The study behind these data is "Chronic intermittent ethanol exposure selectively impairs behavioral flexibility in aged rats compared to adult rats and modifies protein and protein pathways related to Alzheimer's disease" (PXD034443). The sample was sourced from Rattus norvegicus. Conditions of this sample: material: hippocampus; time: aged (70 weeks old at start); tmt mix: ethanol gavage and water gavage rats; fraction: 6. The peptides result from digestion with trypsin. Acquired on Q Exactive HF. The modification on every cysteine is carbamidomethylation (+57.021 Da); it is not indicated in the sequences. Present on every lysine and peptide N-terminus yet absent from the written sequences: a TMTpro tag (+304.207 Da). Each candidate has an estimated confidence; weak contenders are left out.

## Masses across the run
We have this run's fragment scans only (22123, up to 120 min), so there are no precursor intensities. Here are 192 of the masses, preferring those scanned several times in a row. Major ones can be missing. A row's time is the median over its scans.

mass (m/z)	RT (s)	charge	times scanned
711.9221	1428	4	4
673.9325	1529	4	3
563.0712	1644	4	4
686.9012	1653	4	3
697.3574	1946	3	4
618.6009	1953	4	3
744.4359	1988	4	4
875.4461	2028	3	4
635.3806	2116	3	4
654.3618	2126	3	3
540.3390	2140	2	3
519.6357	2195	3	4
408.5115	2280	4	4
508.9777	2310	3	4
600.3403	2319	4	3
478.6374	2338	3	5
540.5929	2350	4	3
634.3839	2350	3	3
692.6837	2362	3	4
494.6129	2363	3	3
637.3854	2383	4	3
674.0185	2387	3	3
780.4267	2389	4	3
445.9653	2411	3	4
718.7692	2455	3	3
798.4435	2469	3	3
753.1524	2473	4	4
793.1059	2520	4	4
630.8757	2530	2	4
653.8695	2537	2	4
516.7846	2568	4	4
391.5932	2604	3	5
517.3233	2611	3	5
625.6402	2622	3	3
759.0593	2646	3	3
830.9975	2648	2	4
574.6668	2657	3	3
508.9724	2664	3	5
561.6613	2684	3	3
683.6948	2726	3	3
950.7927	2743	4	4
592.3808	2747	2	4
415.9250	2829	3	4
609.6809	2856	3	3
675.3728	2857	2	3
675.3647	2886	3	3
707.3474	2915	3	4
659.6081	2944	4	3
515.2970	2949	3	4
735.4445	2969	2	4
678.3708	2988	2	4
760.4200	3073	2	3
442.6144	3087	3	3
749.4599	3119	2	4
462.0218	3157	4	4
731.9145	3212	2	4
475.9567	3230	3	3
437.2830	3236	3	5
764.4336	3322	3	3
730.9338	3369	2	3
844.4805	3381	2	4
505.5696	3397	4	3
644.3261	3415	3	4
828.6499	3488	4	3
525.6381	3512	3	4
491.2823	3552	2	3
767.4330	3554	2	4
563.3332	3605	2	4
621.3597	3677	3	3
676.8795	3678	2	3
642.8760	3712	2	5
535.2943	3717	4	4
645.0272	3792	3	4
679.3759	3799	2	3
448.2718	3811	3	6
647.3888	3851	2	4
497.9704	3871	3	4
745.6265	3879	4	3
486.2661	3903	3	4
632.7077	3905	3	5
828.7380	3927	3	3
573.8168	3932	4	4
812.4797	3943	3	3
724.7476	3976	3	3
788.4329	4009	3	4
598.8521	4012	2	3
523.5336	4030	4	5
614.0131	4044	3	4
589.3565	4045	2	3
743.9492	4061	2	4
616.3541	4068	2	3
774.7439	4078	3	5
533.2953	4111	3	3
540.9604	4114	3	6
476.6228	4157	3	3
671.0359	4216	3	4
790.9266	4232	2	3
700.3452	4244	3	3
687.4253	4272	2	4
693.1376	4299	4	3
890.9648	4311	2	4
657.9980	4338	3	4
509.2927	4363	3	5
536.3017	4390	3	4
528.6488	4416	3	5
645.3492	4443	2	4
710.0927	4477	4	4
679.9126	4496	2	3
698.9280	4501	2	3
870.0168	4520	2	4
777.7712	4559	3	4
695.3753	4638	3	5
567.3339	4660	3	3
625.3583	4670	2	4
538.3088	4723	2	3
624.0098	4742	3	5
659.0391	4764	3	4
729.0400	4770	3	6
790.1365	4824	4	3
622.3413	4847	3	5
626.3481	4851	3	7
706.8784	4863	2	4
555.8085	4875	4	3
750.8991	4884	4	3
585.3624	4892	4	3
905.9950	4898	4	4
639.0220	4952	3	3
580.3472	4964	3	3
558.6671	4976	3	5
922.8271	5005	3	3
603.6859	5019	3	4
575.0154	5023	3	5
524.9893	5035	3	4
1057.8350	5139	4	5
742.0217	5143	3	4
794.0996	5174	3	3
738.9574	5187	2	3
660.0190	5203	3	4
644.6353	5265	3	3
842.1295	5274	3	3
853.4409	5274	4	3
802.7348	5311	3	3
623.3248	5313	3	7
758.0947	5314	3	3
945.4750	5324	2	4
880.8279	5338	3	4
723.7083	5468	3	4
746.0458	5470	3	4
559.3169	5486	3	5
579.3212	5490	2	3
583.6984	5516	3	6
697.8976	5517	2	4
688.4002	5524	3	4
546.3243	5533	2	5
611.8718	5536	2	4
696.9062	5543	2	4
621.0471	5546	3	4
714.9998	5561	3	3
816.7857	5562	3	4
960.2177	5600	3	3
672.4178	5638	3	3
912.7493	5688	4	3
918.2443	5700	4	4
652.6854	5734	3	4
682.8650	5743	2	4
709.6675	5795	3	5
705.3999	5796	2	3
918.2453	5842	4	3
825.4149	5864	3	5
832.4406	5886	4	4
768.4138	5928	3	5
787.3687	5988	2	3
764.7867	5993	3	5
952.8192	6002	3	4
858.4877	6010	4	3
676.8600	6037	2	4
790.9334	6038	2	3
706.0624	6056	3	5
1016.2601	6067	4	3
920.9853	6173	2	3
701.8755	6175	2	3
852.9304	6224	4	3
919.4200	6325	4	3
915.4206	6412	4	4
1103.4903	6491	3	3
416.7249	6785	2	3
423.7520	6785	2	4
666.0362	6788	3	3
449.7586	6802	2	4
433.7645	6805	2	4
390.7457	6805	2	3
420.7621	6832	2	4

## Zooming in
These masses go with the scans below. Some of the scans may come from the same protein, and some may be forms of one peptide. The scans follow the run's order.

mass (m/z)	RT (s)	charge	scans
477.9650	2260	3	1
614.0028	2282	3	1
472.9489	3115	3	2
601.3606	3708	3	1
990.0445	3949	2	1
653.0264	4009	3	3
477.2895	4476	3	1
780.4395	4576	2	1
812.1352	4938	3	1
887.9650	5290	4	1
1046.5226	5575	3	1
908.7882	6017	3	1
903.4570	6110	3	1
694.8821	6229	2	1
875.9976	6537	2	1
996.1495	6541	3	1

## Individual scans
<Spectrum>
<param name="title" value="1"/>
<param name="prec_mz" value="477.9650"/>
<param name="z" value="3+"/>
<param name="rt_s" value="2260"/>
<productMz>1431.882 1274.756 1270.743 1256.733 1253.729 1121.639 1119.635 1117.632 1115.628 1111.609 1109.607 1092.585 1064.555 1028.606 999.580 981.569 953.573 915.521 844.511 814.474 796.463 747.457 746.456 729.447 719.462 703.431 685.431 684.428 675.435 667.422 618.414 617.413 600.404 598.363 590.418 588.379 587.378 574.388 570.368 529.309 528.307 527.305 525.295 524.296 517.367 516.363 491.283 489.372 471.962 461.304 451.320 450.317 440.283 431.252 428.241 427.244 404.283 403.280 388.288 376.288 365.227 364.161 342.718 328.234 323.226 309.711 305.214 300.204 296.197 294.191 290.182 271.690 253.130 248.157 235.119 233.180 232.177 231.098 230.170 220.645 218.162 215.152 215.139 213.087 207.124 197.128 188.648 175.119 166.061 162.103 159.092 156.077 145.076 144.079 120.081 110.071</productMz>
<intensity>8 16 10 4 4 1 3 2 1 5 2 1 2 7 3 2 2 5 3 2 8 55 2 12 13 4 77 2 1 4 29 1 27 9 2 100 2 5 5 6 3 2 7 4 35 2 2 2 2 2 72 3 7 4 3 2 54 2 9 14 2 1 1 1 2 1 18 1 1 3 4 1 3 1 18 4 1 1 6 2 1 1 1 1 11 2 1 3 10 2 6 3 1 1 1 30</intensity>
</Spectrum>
Peptide call: VITEPHK
Match confidence: confident, 99%
From: Metaxin-1 (Mtx1, A0A0G2JU49)
Annotated peaks:
y2+: 588.379
y3+: 685.431
y1+: 451.320
b4+: 747.457
b1+: 404.283
b2+: 517.367
H immonium: 110.071
b3+: 618.414
b3-H2O+: 600.404
internal PH: 235.119
whole tag: 305.214
a1+: 376.288
a4+: 719.462
b4-H2O+: 729.447
internal PH-CO: 207.124
parent+: 1431.882
y4-H2O+: 796.463
y6+: 1028.606
y2-H2O+: 570.368
y5+: 915.521
y3-H2O+: 667.422
b5+: 844.511
a2+: 489.372
parent-H2O+++: 471.962
internal IT-H2O: 197.128
y4+: 814.474
b6++: 491.283
b6+: 981.569
a6+: 953.573
a3+: 590.418
internal TE-H2O: 213.087
internal EPH: 364.161
internal IT: 215.139
internal TE: 231.098

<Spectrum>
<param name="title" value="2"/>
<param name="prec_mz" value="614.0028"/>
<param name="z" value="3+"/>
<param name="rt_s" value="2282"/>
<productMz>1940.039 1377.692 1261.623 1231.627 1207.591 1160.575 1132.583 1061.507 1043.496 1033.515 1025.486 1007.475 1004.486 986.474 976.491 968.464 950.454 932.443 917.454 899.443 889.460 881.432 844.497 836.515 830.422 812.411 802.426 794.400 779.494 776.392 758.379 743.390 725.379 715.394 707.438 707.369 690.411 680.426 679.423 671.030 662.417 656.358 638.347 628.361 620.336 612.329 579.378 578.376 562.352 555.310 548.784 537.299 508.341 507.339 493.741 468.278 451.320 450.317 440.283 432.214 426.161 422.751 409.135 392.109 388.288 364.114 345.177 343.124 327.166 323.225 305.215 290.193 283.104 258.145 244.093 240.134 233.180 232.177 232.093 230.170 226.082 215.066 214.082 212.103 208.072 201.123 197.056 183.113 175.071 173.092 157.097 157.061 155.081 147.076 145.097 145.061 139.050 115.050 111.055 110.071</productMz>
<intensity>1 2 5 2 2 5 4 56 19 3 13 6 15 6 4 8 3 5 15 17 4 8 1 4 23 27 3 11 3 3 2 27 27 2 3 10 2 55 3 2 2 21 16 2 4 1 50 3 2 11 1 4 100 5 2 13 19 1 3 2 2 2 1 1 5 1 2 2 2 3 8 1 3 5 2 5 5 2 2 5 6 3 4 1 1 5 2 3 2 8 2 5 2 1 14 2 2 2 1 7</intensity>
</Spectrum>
Peptide call: YSTSSSSGVTAGK
Match confidence: confident, 99%
From: MICOS complex subunit MIC60 (Immt, A0A8I6A9C1)
Annotated peaks:
y2+: 508.341
b8+: 1061.507
y4+: 680.426
y3+: 579.378
b5-H2O+: 812.411
b4-H2O+: 725.379
b4+: 743.390
b5+: 830.422
b3+: 656.358
y1+: 451.320
b8-H2O+: 1043.496
b6-H2O+: 899.443
b3-H2O+: 638.347
b7+: 1004.486
b6+: 917.454
internal TA-CO: 145.097
b1+: 468.278
b2+: 555.310
internal TA: 173.092
whole tag: 305.215
b7-H2O+: 986.474
internal VT: 201.123
b9+: 1160.575
b10+: 1261.623
internal GVT: 258.145
internal GVT-H2O: 240.134
internal SS-H2O: 157.061
internal SSG-H2O: 214.082
a6+: 889.460
a7+: 976.491
b2-H2O+: 537.299
y6+: 836.515
a9+: 1132.583
a8+: 1033.515
a5+: 802.426
y5+: 779.494
internal VT-H2O: 183.113
a1+: 440.283
a4+: 715.394
internal SS: 175.071
internal SG: 145.061
y4-H2O+: 662.417
internal SSG: 232.093
y3-NH3+: 562.352
a3+: 628.361
internal TA-H2O: 155.081
internal SGVT: 345.177
internal GV: 157.097
internal SS-CO: 147.076
y3++: 290.193

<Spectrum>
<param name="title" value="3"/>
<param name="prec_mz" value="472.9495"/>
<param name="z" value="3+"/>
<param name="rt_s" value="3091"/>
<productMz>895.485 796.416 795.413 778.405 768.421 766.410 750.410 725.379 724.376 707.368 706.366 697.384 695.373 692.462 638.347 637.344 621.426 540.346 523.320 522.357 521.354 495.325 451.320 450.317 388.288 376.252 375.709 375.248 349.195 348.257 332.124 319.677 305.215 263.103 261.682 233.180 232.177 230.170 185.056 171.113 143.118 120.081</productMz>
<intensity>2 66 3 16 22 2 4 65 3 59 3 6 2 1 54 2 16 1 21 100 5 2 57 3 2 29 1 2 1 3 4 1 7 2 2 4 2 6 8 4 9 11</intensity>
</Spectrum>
Peptide call: AFDSAVAK
Match confidence: confident, 99%
From: MICOS complex subunit MIC60 (Immt, A0A8I6A9C1)
Annotated peaks:
y2+: 522.357
b5+: 796.416
b4+: 725.379
b4-H2O+: 707.368
y1+: 451.320
b3+: 638.347
b1+: 376.252
a5+: 768.421
b2+: 523.320
y3+: 621.426
b5-H2O+: 778.405
F immonium: 120.081
internal AV-CO: 143.118
whole tag: 305.215
a4+: 697.384
internal AV: 171.113
a1+: 348.257
b6+: 895.485
a2+: 495.325
y2++: 261.682
internal FD: 263.103
y4+: 692.462

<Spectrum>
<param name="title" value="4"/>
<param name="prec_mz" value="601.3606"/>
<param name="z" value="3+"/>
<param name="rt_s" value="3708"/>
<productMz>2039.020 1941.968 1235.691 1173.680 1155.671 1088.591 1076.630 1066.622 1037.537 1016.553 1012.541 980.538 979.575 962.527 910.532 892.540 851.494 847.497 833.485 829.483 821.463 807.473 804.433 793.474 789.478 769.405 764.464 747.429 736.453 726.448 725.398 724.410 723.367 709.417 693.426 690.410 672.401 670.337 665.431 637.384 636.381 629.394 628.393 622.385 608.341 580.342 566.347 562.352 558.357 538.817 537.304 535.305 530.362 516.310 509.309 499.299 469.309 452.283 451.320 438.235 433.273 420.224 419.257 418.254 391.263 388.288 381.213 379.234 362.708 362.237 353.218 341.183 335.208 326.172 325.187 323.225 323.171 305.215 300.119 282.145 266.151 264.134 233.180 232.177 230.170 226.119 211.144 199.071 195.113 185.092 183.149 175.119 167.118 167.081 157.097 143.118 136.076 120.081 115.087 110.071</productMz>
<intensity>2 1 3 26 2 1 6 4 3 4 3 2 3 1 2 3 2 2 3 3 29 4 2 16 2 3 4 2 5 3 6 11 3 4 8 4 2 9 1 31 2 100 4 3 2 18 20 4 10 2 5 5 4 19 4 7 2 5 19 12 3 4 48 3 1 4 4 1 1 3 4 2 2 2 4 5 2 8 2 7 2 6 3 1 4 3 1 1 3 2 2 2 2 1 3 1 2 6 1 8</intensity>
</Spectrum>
Peptide call: NPLPPSVGVADK
Match confidence: confident, 99%
From: SERPINE1 mRNA-binding protein 1 (Serbp1, Q6AXS5)
Annotated peaks:
b3+: 629.394
b1+: 419.257
y3+: 637.384
y9+: 1173.680
y2+: 566.347
y1+: 451.320
b2+: 516.310
y5+: 793.474
internal PPSVG: 438.235
whole tag: 305.215
internal PPS: 282.145
internal PPS-H2O: 264.134
y8+: 1076.630
y4+: 736.453
internal PPSVGV: 537.304
internal PPSV: 381.213
b8+: 1066.622
b4-NH3+: 709.417
y7+: 979.575
internal VG: 157.097
y6+: 892.540
b4+: 726.448
internal PP: 195.113
internal PL-CO: 183.149
y8++: 538.817
internal PS: 185.092
internal PSVG: 341.183
y9-H2O+: 1155.671
b6+: 910.532
internal PP-CO: 167.118
internal PS-H2O: 167.081
a1+: 391.263
internal PL: 211.144

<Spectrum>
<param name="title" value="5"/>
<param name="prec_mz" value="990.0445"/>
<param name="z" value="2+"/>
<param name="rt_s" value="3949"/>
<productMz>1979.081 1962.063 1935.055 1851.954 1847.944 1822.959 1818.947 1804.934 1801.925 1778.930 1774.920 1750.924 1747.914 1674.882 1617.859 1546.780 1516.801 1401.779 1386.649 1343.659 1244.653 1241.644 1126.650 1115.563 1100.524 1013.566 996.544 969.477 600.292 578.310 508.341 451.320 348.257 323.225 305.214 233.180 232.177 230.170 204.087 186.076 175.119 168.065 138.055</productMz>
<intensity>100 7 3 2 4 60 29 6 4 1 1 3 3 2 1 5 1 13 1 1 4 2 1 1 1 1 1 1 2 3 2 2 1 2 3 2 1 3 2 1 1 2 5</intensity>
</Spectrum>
Peptide call: no confident match

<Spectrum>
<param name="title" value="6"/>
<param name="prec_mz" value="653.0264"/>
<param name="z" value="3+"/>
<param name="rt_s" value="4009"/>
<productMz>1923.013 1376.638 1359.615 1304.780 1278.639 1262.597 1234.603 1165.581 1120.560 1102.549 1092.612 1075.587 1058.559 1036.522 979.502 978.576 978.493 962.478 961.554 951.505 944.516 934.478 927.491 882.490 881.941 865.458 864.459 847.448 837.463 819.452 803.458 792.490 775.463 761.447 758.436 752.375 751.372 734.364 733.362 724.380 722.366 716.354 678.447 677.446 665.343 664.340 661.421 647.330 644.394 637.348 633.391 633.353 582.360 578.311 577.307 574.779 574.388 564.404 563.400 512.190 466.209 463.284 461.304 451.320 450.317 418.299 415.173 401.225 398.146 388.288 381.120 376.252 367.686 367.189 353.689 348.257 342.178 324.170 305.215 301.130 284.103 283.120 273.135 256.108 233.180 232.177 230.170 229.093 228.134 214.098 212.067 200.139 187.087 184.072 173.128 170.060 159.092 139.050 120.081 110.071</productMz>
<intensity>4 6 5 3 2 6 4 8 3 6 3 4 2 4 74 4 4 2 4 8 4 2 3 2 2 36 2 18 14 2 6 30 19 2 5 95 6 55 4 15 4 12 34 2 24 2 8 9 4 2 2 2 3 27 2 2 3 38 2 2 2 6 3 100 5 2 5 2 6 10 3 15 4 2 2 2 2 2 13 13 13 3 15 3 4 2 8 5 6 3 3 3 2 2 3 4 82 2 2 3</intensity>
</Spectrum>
Peptide call: ASDSSINWNNLK
Match confidence: confident, 99%
From: Serotransferrin (Tf, P12346)
Annotated peaks:
y1+: 451.320
b5+: 752.375
W immonium: 159.092
b7+: 979.502
b5-H2O+: 734.364
y2+: 564.404
b6+: 865.458
y3+: 678.447
y4+: 792.490
b3+: 578.311
b4+: 665.343
y4-NH3+: 775.463
b6-H2O+: 847.448
internal NW-CO: 273.135
a5+: 724.380
b1+: 376.252
a6+: 837.463
internal NW: 301.130
whole tag: 305.215
b4-H2O+: 647.330
a7+: 951.505
y3-NH3+: 661.421
b8+: 1165.581
b9-NH3+: 1262.597
internal IN: 228.134
b2+: 463.284
b10-NH3+: 1376.638
internal NWN: 415.173
internal NN: 229.093
y5+: 978.576
y6-NH3+: 1075.587
internal IN-CO: 200.139
y6+: 1092.612
a1+: 348.257
internal NNL: 342.178
a4+: 637.348
b7-NH3+: 962.478

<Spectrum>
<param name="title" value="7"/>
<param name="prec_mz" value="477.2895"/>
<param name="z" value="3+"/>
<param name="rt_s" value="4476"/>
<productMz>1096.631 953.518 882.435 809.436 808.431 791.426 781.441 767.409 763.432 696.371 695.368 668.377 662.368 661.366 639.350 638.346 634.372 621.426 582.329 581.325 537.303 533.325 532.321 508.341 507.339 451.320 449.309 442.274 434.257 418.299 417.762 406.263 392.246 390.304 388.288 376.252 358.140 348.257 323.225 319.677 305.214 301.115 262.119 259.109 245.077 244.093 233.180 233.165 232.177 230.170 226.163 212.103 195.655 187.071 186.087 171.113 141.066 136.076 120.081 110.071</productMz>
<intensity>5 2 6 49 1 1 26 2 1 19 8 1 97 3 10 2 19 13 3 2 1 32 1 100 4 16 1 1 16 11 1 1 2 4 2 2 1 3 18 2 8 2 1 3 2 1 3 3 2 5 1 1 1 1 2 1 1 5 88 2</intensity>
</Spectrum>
Peptide call: IDEFIGK
Match confidence: probable, 85%
Could also be: none of these - unlikely, 15%
From: Zinc finger protein ZPR1 (Zpr1, A6J476)
Annotated peaks:
y2+: 508.341
b3+: 662.368
F immonium: 120.081
b4+: 809.436
b2+: 533.325
a4+: 781.441
a3+: 634.372
y1+: 451.320
y3+: 621.426
b1+: 418.299
whole tag: 305.214
a1+: 390.304
internal DE: 245.077
b4-H2O+: 791.426
internal IG: 171.113
y1++: 226.163

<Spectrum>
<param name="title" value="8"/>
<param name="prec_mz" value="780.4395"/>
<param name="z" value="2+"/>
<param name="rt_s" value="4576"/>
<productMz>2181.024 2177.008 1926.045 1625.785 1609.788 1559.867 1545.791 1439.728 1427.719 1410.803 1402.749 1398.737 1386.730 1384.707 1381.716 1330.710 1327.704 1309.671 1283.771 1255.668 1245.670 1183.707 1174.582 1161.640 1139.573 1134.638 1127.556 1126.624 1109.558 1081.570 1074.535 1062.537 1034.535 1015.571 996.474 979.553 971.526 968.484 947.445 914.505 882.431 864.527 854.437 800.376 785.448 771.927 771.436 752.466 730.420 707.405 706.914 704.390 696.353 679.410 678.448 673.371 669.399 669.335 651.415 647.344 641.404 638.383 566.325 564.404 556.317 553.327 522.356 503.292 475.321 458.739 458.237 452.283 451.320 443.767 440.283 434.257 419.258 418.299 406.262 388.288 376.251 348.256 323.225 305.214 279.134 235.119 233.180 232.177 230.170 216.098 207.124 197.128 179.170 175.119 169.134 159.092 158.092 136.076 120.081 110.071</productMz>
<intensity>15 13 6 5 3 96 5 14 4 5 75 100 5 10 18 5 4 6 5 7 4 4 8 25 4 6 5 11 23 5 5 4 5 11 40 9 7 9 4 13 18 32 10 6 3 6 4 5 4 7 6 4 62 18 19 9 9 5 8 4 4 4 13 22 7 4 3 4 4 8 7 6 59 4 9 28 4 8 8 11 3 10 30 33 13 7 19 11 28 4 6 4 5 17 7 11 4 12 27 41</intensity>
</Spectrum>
Peptide call: EFDWNLK
Match confidence: confident, 99%
From: YTH domain-containing family protein (Ythdf1, F7F2Q6)
Annotated peaks:
parent+: 1559.867
b3+: 696.353
y1+: 451.320
b5+: 996.474
whole tag: 305.214
y4+: 864.527
b1+: 434.257
F immonium: 120.081
b6+: 1109.558
y2+: 564.404
y3+: 678.448
b4+: 882.431
W immonium: 159.092
y6+: 1126.624
a4+: 854.437
a5+: 968.484
y5+: 979.553
a1+: 406.262
parent-NH3++: 771.927
a6+: 1081.570
parent-H2O++: 771.436
a2+: 553.327

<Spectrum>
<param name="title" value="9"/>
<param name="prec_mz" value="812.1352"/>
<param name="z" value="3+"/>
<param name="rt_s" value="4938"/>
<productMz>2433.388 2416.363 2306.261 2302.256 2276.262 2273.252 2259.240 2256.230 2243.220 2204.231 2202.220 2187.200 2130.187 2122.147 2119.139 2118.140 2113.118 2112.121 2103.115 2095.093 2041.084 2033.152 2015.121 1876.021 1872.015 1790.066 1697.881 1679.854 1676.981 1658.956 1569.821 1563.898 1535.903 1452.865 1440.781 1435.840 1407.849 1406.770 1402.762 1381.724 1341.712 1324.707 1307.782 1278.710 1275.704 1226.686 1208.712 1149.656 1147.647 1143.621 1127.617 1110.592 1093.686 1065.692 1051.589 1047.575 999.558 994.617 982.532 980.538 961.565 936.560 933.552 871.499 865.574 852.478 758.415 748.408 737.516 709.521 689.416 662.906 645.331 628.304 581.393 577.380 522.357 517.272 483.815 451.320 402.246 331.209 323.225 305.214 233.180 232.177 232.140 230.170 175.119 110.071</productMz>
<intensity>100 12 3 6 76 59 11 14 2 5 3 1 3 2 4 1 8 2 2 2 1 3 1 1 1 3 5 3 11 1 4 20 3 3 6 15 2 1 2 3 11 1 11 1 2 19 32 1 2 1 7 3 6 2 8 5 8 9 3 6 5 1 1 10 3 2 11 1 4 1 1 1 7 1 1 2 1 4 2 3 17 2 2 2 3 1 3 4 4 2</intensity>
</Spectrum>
Peptide call: KQEVDVQQLIQDAVGR
Match confidence: confident, 99%
From: Gasdermin E (Gsdme, F1MAG0)
Annotated peaks:
b5+: 1208.712
b8+: 1563.898
y11+: 1226.686
y4+: 402.246
b7+: 1435.840
y7+: 758.415
b9+: 1676.981
b6+: 1307.782
y12+: 1341.712
y8+: 871.499
b3+: 994.617
y9+: 999.558
y6+: 645.331
y10+: 1127.617
b4+: 1093.686
y13+: 1440.781
y15+: 1697.881
b1+: 737.516
y14+: 1569.821
y1+: 175.119
y5+: 517.272
a8+: 1535.903
b12+: 2033.152
b10+: 1790.066
y2+: 232.140
b2+: 865.574
y10-NH3+: 1110.592
y9-NH3+: 982.532
a7+: 1407.849
whole tag: 305.214
a4+: 1065.692
y3+: 331.209
y6-NH3+: 628.304
a1+: 709.521

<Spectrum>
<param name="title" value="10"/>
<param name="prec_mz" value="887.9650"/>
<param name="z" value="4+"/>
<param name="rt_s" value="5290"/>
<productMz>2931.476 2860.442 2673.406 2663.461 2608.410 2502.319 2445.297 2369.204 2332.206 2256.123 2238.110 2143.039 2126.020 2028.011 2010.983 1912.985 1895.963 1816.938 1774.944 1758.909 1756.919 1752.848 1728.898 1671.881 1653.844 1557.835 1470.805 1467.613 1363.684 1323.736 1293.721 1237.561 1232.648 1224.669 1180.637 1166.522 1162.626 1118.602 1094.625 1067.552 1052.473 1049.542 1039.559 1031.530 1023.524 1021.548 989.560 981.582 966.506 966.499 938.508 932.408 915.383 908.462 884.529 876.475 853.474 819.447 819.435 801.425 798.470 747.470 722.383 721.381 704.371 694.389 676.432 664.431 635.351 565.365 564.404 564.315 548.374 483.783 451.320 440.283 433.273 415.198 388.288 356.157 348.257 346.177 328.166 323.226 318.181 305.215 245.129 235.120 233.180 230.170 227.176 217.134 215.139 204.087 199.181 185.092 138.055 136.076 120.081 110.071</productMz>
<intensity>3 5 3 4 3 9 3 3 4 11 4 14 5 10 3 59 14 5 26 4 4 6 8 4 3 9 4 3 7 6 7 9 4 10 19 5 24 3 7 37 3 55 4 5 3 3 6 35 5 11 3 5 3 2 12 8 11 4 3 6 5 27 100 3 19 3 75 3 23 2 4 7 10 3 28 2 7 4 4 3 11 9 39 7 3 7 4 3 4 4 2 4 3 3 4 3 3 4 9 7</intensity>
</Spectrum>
Peptide call: QMASPFTLIIDDPSGNSFVENPHAPQK
Match confidence: confident, 99%
From: Zinc finger protein ZPR1 (Zpr1, A6J476)
Annotated peaks:
b4+: 722.383
y3+: 676.432
y15+: 1912.985
b7-H2O+: 1049.542
internal PFT-H2O: 328.166
b7+: 1067.552
y6+: 981.582
y1+: 451.320
y4+: 747.470
b8-H2O+: 1162.626
b3+: 635.351
b8+: 1180.637
b4-H2O+: 704.371
y17+: 2143.039
y15-NH3+: 1895.963
y5+: 884.529
y18+: 2256.123
y16+: 2028.011
y8+: 1224.669
internal PFT: 346.177
y11+: 1557.835
F immonium: 120.081
y13+: 1728.898
b9+: 1293.721
b2+: 564.315
b1+: 433.273
H immonium: 110.071
whole tag: 305.215
y9+: 1323.736
b5-H2O+: 801.425
y17-NH3+: 2126.020
b6+: 966.506
y10+: 1470.805
internal PF-CO: 217.134
y18-H2O+: 2238.110
y20-H2O++: 1232.648
a7+: 1039.559
y12+: 1671.881
internal LI-CO: 199.181
internal PF: 245.129
y16-NH3+: 2010.983
b5+: 819.435
internal PSGN: 356.157
internal PH: 235.120
a4+: 694.389
internal SP: 185.092
y19+: 2369.204
a6+: 938.508
internal TL: 215.139
internal LI: 227.176
y14++: 908.462

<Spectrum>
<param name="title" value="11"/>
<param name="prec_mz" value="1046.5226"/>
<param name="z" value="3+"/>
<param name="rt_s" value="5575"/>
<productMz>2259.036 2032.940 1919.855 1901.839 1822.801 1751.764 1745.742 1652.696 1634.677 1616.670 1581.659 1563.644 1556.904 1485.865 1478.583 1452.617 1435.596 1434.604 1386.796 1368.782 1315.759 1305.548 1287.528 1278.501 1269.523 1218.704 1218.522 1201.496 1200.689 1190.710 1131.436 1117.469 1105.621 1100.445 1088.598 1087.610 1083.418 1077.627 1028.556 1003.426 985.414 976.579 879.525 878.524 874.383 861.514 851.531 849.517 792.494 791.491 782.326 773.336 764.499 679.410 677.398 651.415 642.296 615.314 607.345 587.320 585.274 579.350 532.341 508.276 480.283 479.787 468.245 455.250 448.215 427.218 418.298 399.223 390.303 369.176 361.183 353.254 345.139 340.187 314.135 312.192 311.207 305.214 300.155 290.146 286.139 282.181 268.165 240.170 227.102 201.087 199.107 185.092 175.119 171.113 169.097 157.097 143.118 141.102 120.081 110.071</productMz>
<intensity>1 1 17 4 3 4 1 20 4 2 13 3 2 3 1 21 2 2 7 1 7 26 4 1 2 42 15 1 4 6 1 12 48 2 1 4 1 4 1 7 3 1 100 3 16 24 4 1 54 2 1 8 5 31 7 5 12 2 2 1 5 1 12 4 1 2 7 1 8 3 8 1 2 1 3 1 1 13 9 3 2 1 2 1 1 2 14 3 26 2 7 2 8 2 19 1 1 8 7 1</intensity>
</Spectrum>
Peptide call: LNFLSPELPAVAEFSTNETMGHSADR
Match confidence: confident, 99%
From: Trifunctional enzyme subunit beta, mitochondrial (Hadhb, Q60587)
Annotated peaks:
b5+: 879.525
b4+: 792.494
b7+: 1105.621
b8+: 1218.704
b3+: 679.410
y12+: 1305.548
internal PE: 227.102
b5-H2O+: 861.514
y13+: 1452.617
y15+: 1652.696
internal PA: 169.097
y18+: 1919.855
y8+: 874.383
y11+: 1218.522
internal PAV: 268.165
y14+: 1581.659
internal PEL: 340.187
y10+: 1117.469
y6+: 642.296
b2+: 532.341
internal SPE: 314.135
y7+: 773.336
y1+: 175.119
internal PA-CO: 141.102
b1+: 418.298
y4+: 448.215
y9+: 1003.426
F immonium: 120.081
b9+: 1315.759
internal PAVAE: 468.245
internal PE-CO: 199.107
b10+: 1386.796
a8+: 1190.710
y5+: 585.274
a4+: 764.499
a3+: 651.415
y18-H2O+: 1901.839
a5+: 851.531
internal PELPA: 508.276
y12-H2O+: 1287.528
b8-H2O+: 1200.689
b7-H2O+: 1087.610
a7+: 1077.627
y16+: 1751.764
y15-H2O+: 1634.677
b11+: 1485.865
y14-H2O+: 1563.644
y17+: 1822.801
internal LSPE: 427.218
y3+: 361.183
y9-H2O+: 985.414
internal LPA: 282.181
internal SP: 185.092
y13-NH3+: 1435.596
internal AE: 201.087
y13-H2O+: 1434.604
internal PAVAEF: 615.314
y10-NH3+: 1100.445
internal AV: 171.113
a1+: 390.303
b12+: 1556.904
internal PELPAV: 607.345
internal VAE: 300.155
H immonium: 110.071
y19+: 2032.940
y11-NH3+: 1201.496
y2+: 290.146
whole tag: 305.214
y21+: 2259.036
b6+: 976.579
b10-H2O+: 1368.782
b7-NH3+: 1088.598
internal SP-CO: 157.097
internal AV-CO: 143.118
y14-H2O++: 782.326
internal TNE: 345.139

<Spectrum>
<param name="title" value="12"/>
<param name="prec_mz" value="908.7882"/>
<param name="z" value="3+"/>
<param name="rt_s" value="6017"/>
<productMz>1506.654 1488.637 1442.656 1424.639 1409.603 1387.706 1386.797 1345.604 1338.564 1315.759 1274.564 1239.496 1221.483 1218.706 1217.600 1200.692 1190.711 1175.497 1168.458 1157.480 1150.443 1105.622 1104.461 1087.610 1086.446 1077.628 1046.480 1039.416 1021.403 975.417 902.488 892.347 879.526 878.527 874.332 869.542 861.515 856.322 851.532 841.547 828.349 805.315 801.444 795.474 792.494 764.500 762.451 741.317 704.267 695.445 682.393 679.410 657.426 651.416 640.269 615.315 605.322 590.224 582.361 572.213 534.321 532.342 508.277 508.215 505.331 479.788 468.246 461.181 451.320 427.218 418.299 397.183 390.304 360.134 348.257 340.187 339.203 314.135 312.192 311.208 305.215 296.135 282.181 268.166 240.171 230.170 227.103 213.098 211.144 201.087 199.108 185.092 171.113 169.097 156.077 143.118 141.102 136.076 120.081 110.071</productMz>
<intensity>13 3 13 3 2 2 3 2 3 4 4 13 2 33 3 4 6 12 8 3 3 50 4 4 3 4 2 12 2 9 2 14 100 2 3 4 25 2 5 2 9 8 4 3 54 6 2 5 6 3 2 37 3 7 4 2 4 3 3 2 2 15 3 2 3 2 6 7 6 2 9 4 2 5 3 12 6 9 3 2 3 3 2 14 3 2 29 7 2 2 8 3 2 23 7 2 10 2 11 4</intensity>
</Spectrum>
Relative to scan 11, this peptide measures about 413.20 Da lighter. The peaks in common include that scan's b2+, b3+, b4+, b5+, b7+, b8+, b9+ and b10+. Moved by the same mass: scan 11's y7+ to 360.134 (y3+ here), y8+ to 461.181 (y4+ here), y9+ to 590.224 (y5+ here), y10+ to 704.267 (y6+ here), y11+ to 805.315 (y7+ here).
Peptide call: LNFLSPELPAVAEFSTNETM[+15.9949]GH
Match confidence: confident, 99%
From: Trifunctional enzyme subunit beta, mitochondrial (Hadhb, Q60587)
Annotated peaks:
b5+: 879.526
b4+: 792.494
b7+: 1105.622
b3+: 679.410
b8+: 1218.706
internal PE: 227.103
b5-H2O+: 861.515
internal PA: 169.097
b2+: 532.342
internal PAV: 268.166
y8+: 892.347
y14+: 1506.654
y11+: 1239.496
y14-CH4SO+: 1442.656
internal PEL: 340.187
y9+: 1039.416
y11-CH4SO+: 1175.497
F immonium: 120.081
internal PA-CO: 141.102
y8-CH4SO+: 828.349
internal SPE: 314.135
y9-CH4SO+: 975.417
b1+: 418.299
internal PE-CO: 199.108
y10+: 1168.458
y7+: 805.315
y1+: 156.077
y4+: 461.181
y2+: 213.098
a3+: 651.416
internal PAVAE: 468.246
y6+: 704.267
a8+: 1190.711
internal PAVA: 339.203
a4+: 764.500
a5+: 851.532
y7-CH4SO+: 741.317
y3+: 360.134
a7+: 1077.628
b9+: 1315.759
b7-H2O+: 1087.610
H immonium: 110.071
y10-CH4SO+: 1104.461
y4-CH4SO+: 397.183
y6-CH4SO+: 640.269
y12-CH4SO+: 1274.564
b8-H2O+: 1200.692
internal SP: 185.092
y12+: 1338.564
whole tag: 305.215
y3-CH4SO+: 296.135
y10-H2O+: 1150.443
y5+: 590.224
internal PELPA: 508.277
b10+: 1386.797
y14-H2O+: 1488.637
y8-H2O+: 874.332
internal LSPE: 427.218
internal PAVAEF: 615.315
internal LPA: 282.181
y9-H2O+: 1021.403
y13+: 1409.603
internal AV: 171.113
internal AE: 201.087
y11-H2O+: 1221.483
y13-CH4SO+: 1345.604
y5-H2O+: 572.213
a1+: 390.304
internal AV-CO: 143.118
internal LP: 211.144

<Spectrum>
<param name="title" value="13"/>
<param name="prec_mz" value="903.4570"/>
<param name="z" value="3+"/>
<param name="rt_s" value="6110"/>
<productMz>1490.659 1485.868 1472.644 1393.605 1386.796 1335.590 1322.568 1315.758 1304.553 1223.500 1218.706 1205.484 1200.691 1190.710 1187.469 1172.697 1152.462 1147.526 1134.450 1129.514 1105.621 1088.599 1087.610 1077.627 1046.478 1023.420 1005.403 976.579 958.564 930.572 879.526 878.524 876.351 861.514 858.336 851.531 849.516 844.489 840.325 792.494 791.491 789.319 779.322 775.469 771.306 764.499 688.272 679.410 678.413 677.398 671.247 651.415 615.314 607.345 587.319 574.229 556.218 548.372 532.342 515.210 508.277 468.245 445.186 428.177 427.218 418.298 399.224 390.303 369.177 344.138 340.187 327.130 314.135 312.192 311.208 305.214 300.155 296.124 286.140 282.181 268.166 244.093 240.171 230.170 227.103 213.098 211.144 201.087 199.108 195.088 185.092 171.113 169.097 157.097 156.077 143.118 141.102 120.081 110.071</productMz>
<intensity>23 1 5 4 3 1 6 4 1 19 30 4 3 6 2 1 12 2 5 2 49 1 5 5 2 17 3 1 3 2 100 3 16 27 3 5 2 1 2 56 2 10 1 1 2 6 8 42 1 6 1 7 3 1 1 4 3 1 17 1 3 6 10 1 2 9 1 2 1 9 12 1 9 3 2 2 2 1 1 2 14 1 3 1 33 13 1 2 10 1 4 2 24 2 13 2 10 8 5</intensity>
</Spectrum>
Relative to scan 12, this peptide measures about 15.99 Da lighter. Shared peaks include that scan's b4+, b5+, b7+, b8+, b9+, b10+, y1+ and y2+. Moved by the same mass: that scan's y3+ to 344.138, y4+ to 445.186, y5+ to 574.229, y6+ to 688.272, y7+ to 789.319.
Peptide call: LNFLSPELPAVAEFSTNETMGH
Match confidence: confident, 99%
From: Trifunctional enzyme subunit beta, mitochondrial (Hadhb, Q60587)
Annotated peaks:
b5+: 879.526
b4+: 792.494
b7+: 1105.621
b3+: 679.410
internal PE: 227.103
b8+: 1218.706
b5-H2O+: 861.514
internal PA: 169.097
y14+: 1490.659
y11+: 1223.500
y9+: 1023.420
b2+: 532.342
y8+: 876.351
internal PAV: 268.166
y2+: 213.098
y1+: 156.077
internal PEL: 340.187
y10+: 1152.462
internal PA-CO: 141.102
internal PE-CO: 199.108
y7+: 789.319
y4+: 445.186
internal SPE: 314.135
y3+: 344.138
b1+: 418.298
F immonium: 120.081
y6+: 688.272
a3+: 651.415
y12+: 1322.568
a4+: 764.499
a8+: 1190.710
internal PAVAE: 468.245
a5+: 851.531
H immonium: 110.071
y14-H2O+: 1472.644
a7+: 1077.627
b7-H2O+: 1087.610
y10-H2O+: 1134.450
b9+: 1315.758
y5+: 574.229
y13+: 1393.605
internal SP: 185.092
y11-H2O+: 1205.484
b10+: 1386.796
b6-H2O+: 958.564
internal PELPA: 508.277
b8-H2O+: 1200.691
y9-H2O+: 1005.403
y8-H2O+: 858.336
internal PAVAEF: 615.314
y5-H2O+: 556.218
internal AV: 171.113
internal LSPE: 427.218
internal LPA: 282.181
y7-H2O+: 771.306
internal AE: 201.087
internal AV-CO: 143.118
internal SP-CO: 157.097
a1+: 390.303
internal VAE: 300.155
whole tag: 305.214
y2-H2O+: 195.088
y12-H2O+: 1304.553
internal NE: 244.093
internal LP: 211.144
internal PELPAV: 607.345
internal SPE-H2O: 296.124
b11+: 1485.868
b6+: 976.579
b7-NH3+: 1088.599
b4-NH3+: 775.469
y6-NH3+: 671.247

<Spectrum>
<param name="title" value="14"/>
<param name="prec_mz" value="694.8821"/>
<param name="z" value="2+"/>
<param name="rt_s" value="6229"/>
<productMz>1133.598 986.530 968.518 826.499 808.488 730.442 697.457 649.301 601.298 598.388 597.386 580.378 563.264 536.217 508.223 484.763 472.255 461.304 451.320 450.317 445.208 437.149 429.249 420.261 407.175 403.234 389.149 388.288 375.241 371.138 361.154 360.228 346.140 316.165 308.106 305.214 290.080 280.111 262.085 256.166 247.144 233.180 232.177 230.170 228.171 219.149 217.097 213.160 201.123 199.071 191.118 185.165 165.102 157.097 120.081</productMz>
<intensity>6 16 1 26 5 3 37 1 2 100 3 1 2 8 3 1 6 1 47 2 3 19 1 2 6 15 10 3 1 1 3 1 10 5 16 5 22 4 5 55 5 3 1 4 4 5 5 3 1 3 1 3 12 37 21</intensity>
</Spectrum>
Peptide call: unidentified

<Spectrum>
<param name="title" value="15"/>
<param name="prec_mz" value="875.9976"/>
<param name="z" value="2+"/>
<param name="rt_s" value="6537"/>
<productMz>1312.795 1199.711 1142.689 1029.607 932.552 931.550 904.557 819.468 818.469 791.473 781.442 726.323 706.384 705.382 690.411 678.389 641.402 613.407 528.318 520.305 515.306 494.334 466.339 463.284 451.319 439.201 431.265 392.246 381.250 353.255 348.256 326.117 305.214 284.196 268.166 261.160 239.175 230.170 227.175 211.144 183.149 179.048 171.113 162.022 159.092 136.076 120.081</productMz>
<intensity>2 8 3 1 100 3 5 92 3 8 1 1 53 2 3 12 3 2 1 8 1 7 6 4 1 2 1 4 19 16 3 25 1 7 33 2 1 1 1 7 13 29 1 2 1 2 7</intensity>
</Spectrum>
Peptide call: SAGWIIPIGLLFC
Match confidence: confident, 99%
From: Serotransferrin (Tf, P12346)
Annotated peaks:
b6+: 932.552
b5+: 819.468
b4+: 706.384
internal PIG: 268.166
y1+: 179.048
y2+: 326.117
internal IPIG: 381.250
internal IP-CO: 183.149
a4+: 678.389
a5+: 791.473
b3+: 520.305
b9+: 1199.711
F immonium: 120.081
internal PIGLL: 494.334
internal IP: 211.144
internal IGL: 284.196
a6+: 904.557
b1+: 392.246
b2+: 463.284
b8+: 1142.689
internal PIGLLF: 641.402
y3+: 439.201
b10+: 1312.795
internal LF: 261.160
internal IG: 171.113
W immonium: 159.092
whole tag: 305.214
internal II: 227.175
internal GLLF: 431.265
b7+: 1029.607

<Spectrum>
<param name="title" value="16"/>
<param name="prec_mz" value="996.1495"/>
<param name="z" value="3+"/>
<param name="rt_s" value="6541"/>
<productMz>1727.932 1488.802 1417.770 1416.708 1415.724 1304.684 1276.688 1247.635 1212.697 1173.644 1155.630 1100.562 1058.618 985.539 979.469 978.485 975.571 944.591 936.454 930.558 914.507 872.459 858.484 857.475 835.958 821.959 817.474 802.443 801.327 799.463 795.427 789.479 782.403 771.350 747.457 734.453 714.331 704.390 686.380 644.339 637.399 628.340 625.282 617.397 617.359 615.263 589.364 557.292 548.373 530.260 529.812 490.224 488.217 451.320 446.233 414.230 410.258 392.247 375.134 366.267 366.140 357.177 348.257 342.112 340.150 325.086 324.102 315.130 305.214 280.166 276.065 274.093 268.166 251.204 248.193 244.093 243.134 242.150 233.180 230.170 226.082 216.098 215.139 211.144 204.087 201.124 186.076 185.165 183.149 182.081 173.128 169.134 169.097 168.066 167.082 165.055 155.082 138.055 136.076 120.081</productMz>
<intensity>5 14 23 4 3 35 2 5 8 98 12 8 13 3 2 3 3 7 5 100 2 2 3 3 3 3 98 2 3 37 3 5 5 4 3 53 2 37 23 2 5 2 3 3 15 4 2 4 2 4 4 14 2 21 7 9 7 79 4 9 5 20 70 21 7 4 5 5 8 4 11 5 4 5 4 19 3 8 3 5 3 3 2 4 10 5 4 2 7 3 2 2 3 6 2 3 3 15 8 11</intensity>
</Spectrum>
Peptide call: SPQSLLQDMLATVGVLEENEADCY
Match confidence: confident, 99%
From: Integrator complex assembly factor BRAT1 (Brat1, D3ZSM9)
Annotated peaks:
b6+: 930.558
b8+: 1173.644
b5+: 817.474
b1+: 392.247
b5-H2O+: 799.463
b4+: 704.390
b9+: 1304.684
b10+: 1417.770
b4-H2O+: 686.380
y2+: 342.112
internal LQD: 357.177
internal QD: 244.093
b3+: 617.359
b11+: 1488.802
b7+: 1058.618
b8-H2O+: 1155.630
internal DC: 276.065
internal LQ: 242.150
Y immonium: 136.076
whole tag: 305.214
b14-H2O+: 1727.932
y2-H2O+: 324.102
internal SL: 201.124
a5+: 789.479
internal NEA: 315.130
internal QDM: 375.134
internal LE: 243.134
internal QS: 216.098
y1+: 182.081
internal LQDM: 488.217
a9+: 1276.688
a3+: 589.364
internal LE-CO: 215.139
internal SL-CO: 173.128

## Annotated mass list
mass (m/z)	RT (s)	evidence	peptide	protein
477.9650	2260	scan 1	VITEPHK	Mtx1
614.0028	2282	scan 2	YSTSSSSGVTAGK	Immt
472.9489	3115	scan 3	AFDSAVAK	Immt
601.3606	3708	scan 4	NPLPPSVGVADK	Serbp1
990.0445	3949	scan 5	unknown	-
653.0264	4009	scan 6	ASDSSINWNNLK	Tf
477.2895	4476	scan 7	IDEFIGK	Zpr1
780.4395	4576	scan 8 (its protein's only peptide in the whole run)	EFDWNLK	Ythdf1 (rests on one peptide)
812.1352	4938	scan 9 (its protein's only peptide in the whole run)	KQEVDVQQLIQDAVGR	Gsdme (rests on one peptide)
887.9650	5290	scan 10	QMASPFTLIIDDPSGNSFVENPHAPQK	Zpr1
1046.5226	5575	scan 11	LNFLSPELPAVAEFSTNETMGHSADR	Hadhb
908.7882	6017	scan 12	LNFLSPELPAVAEFSTNETM[+15.9949]GH	Hadhb
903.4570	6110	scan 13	LNFLSPELPAVAEFSTNETMGH	Hadhb
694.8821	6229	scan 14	unknown	-
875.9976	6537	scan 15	SAGWIIPIGLLFC	Tf
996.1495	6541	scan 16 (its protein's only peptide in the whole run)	SPQSLLQDMLATVGVLEENEADCY	Brat1 (rests on one peptide)

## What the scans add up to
- Scans 2 and 3: 2 peptides of MICOS complex subunit MIC60 (Immt, A0A8I6A9C1). These scans cover residues 33-45 and 428-435 of its 793 residues.
- Scans 6 and 15: 2 peptides of Serotransferrin (Tf, P12346). These scans cover residues 144-156 and 455-466 of its 698 residues.
- Scans 7 and 10: 2 peptides of Zinc finger protein ZPR1 (Zpr1, A6J476). These scans cover residues 175-181 and 187-213 of its 459 residues.
- Scans 11, 12 and 13: 2 peptides of Trifunctional enzyme subunit beta, mitochondrial (Hadhb, Q60587). These scans cover residues 205-230 of its 475 residues.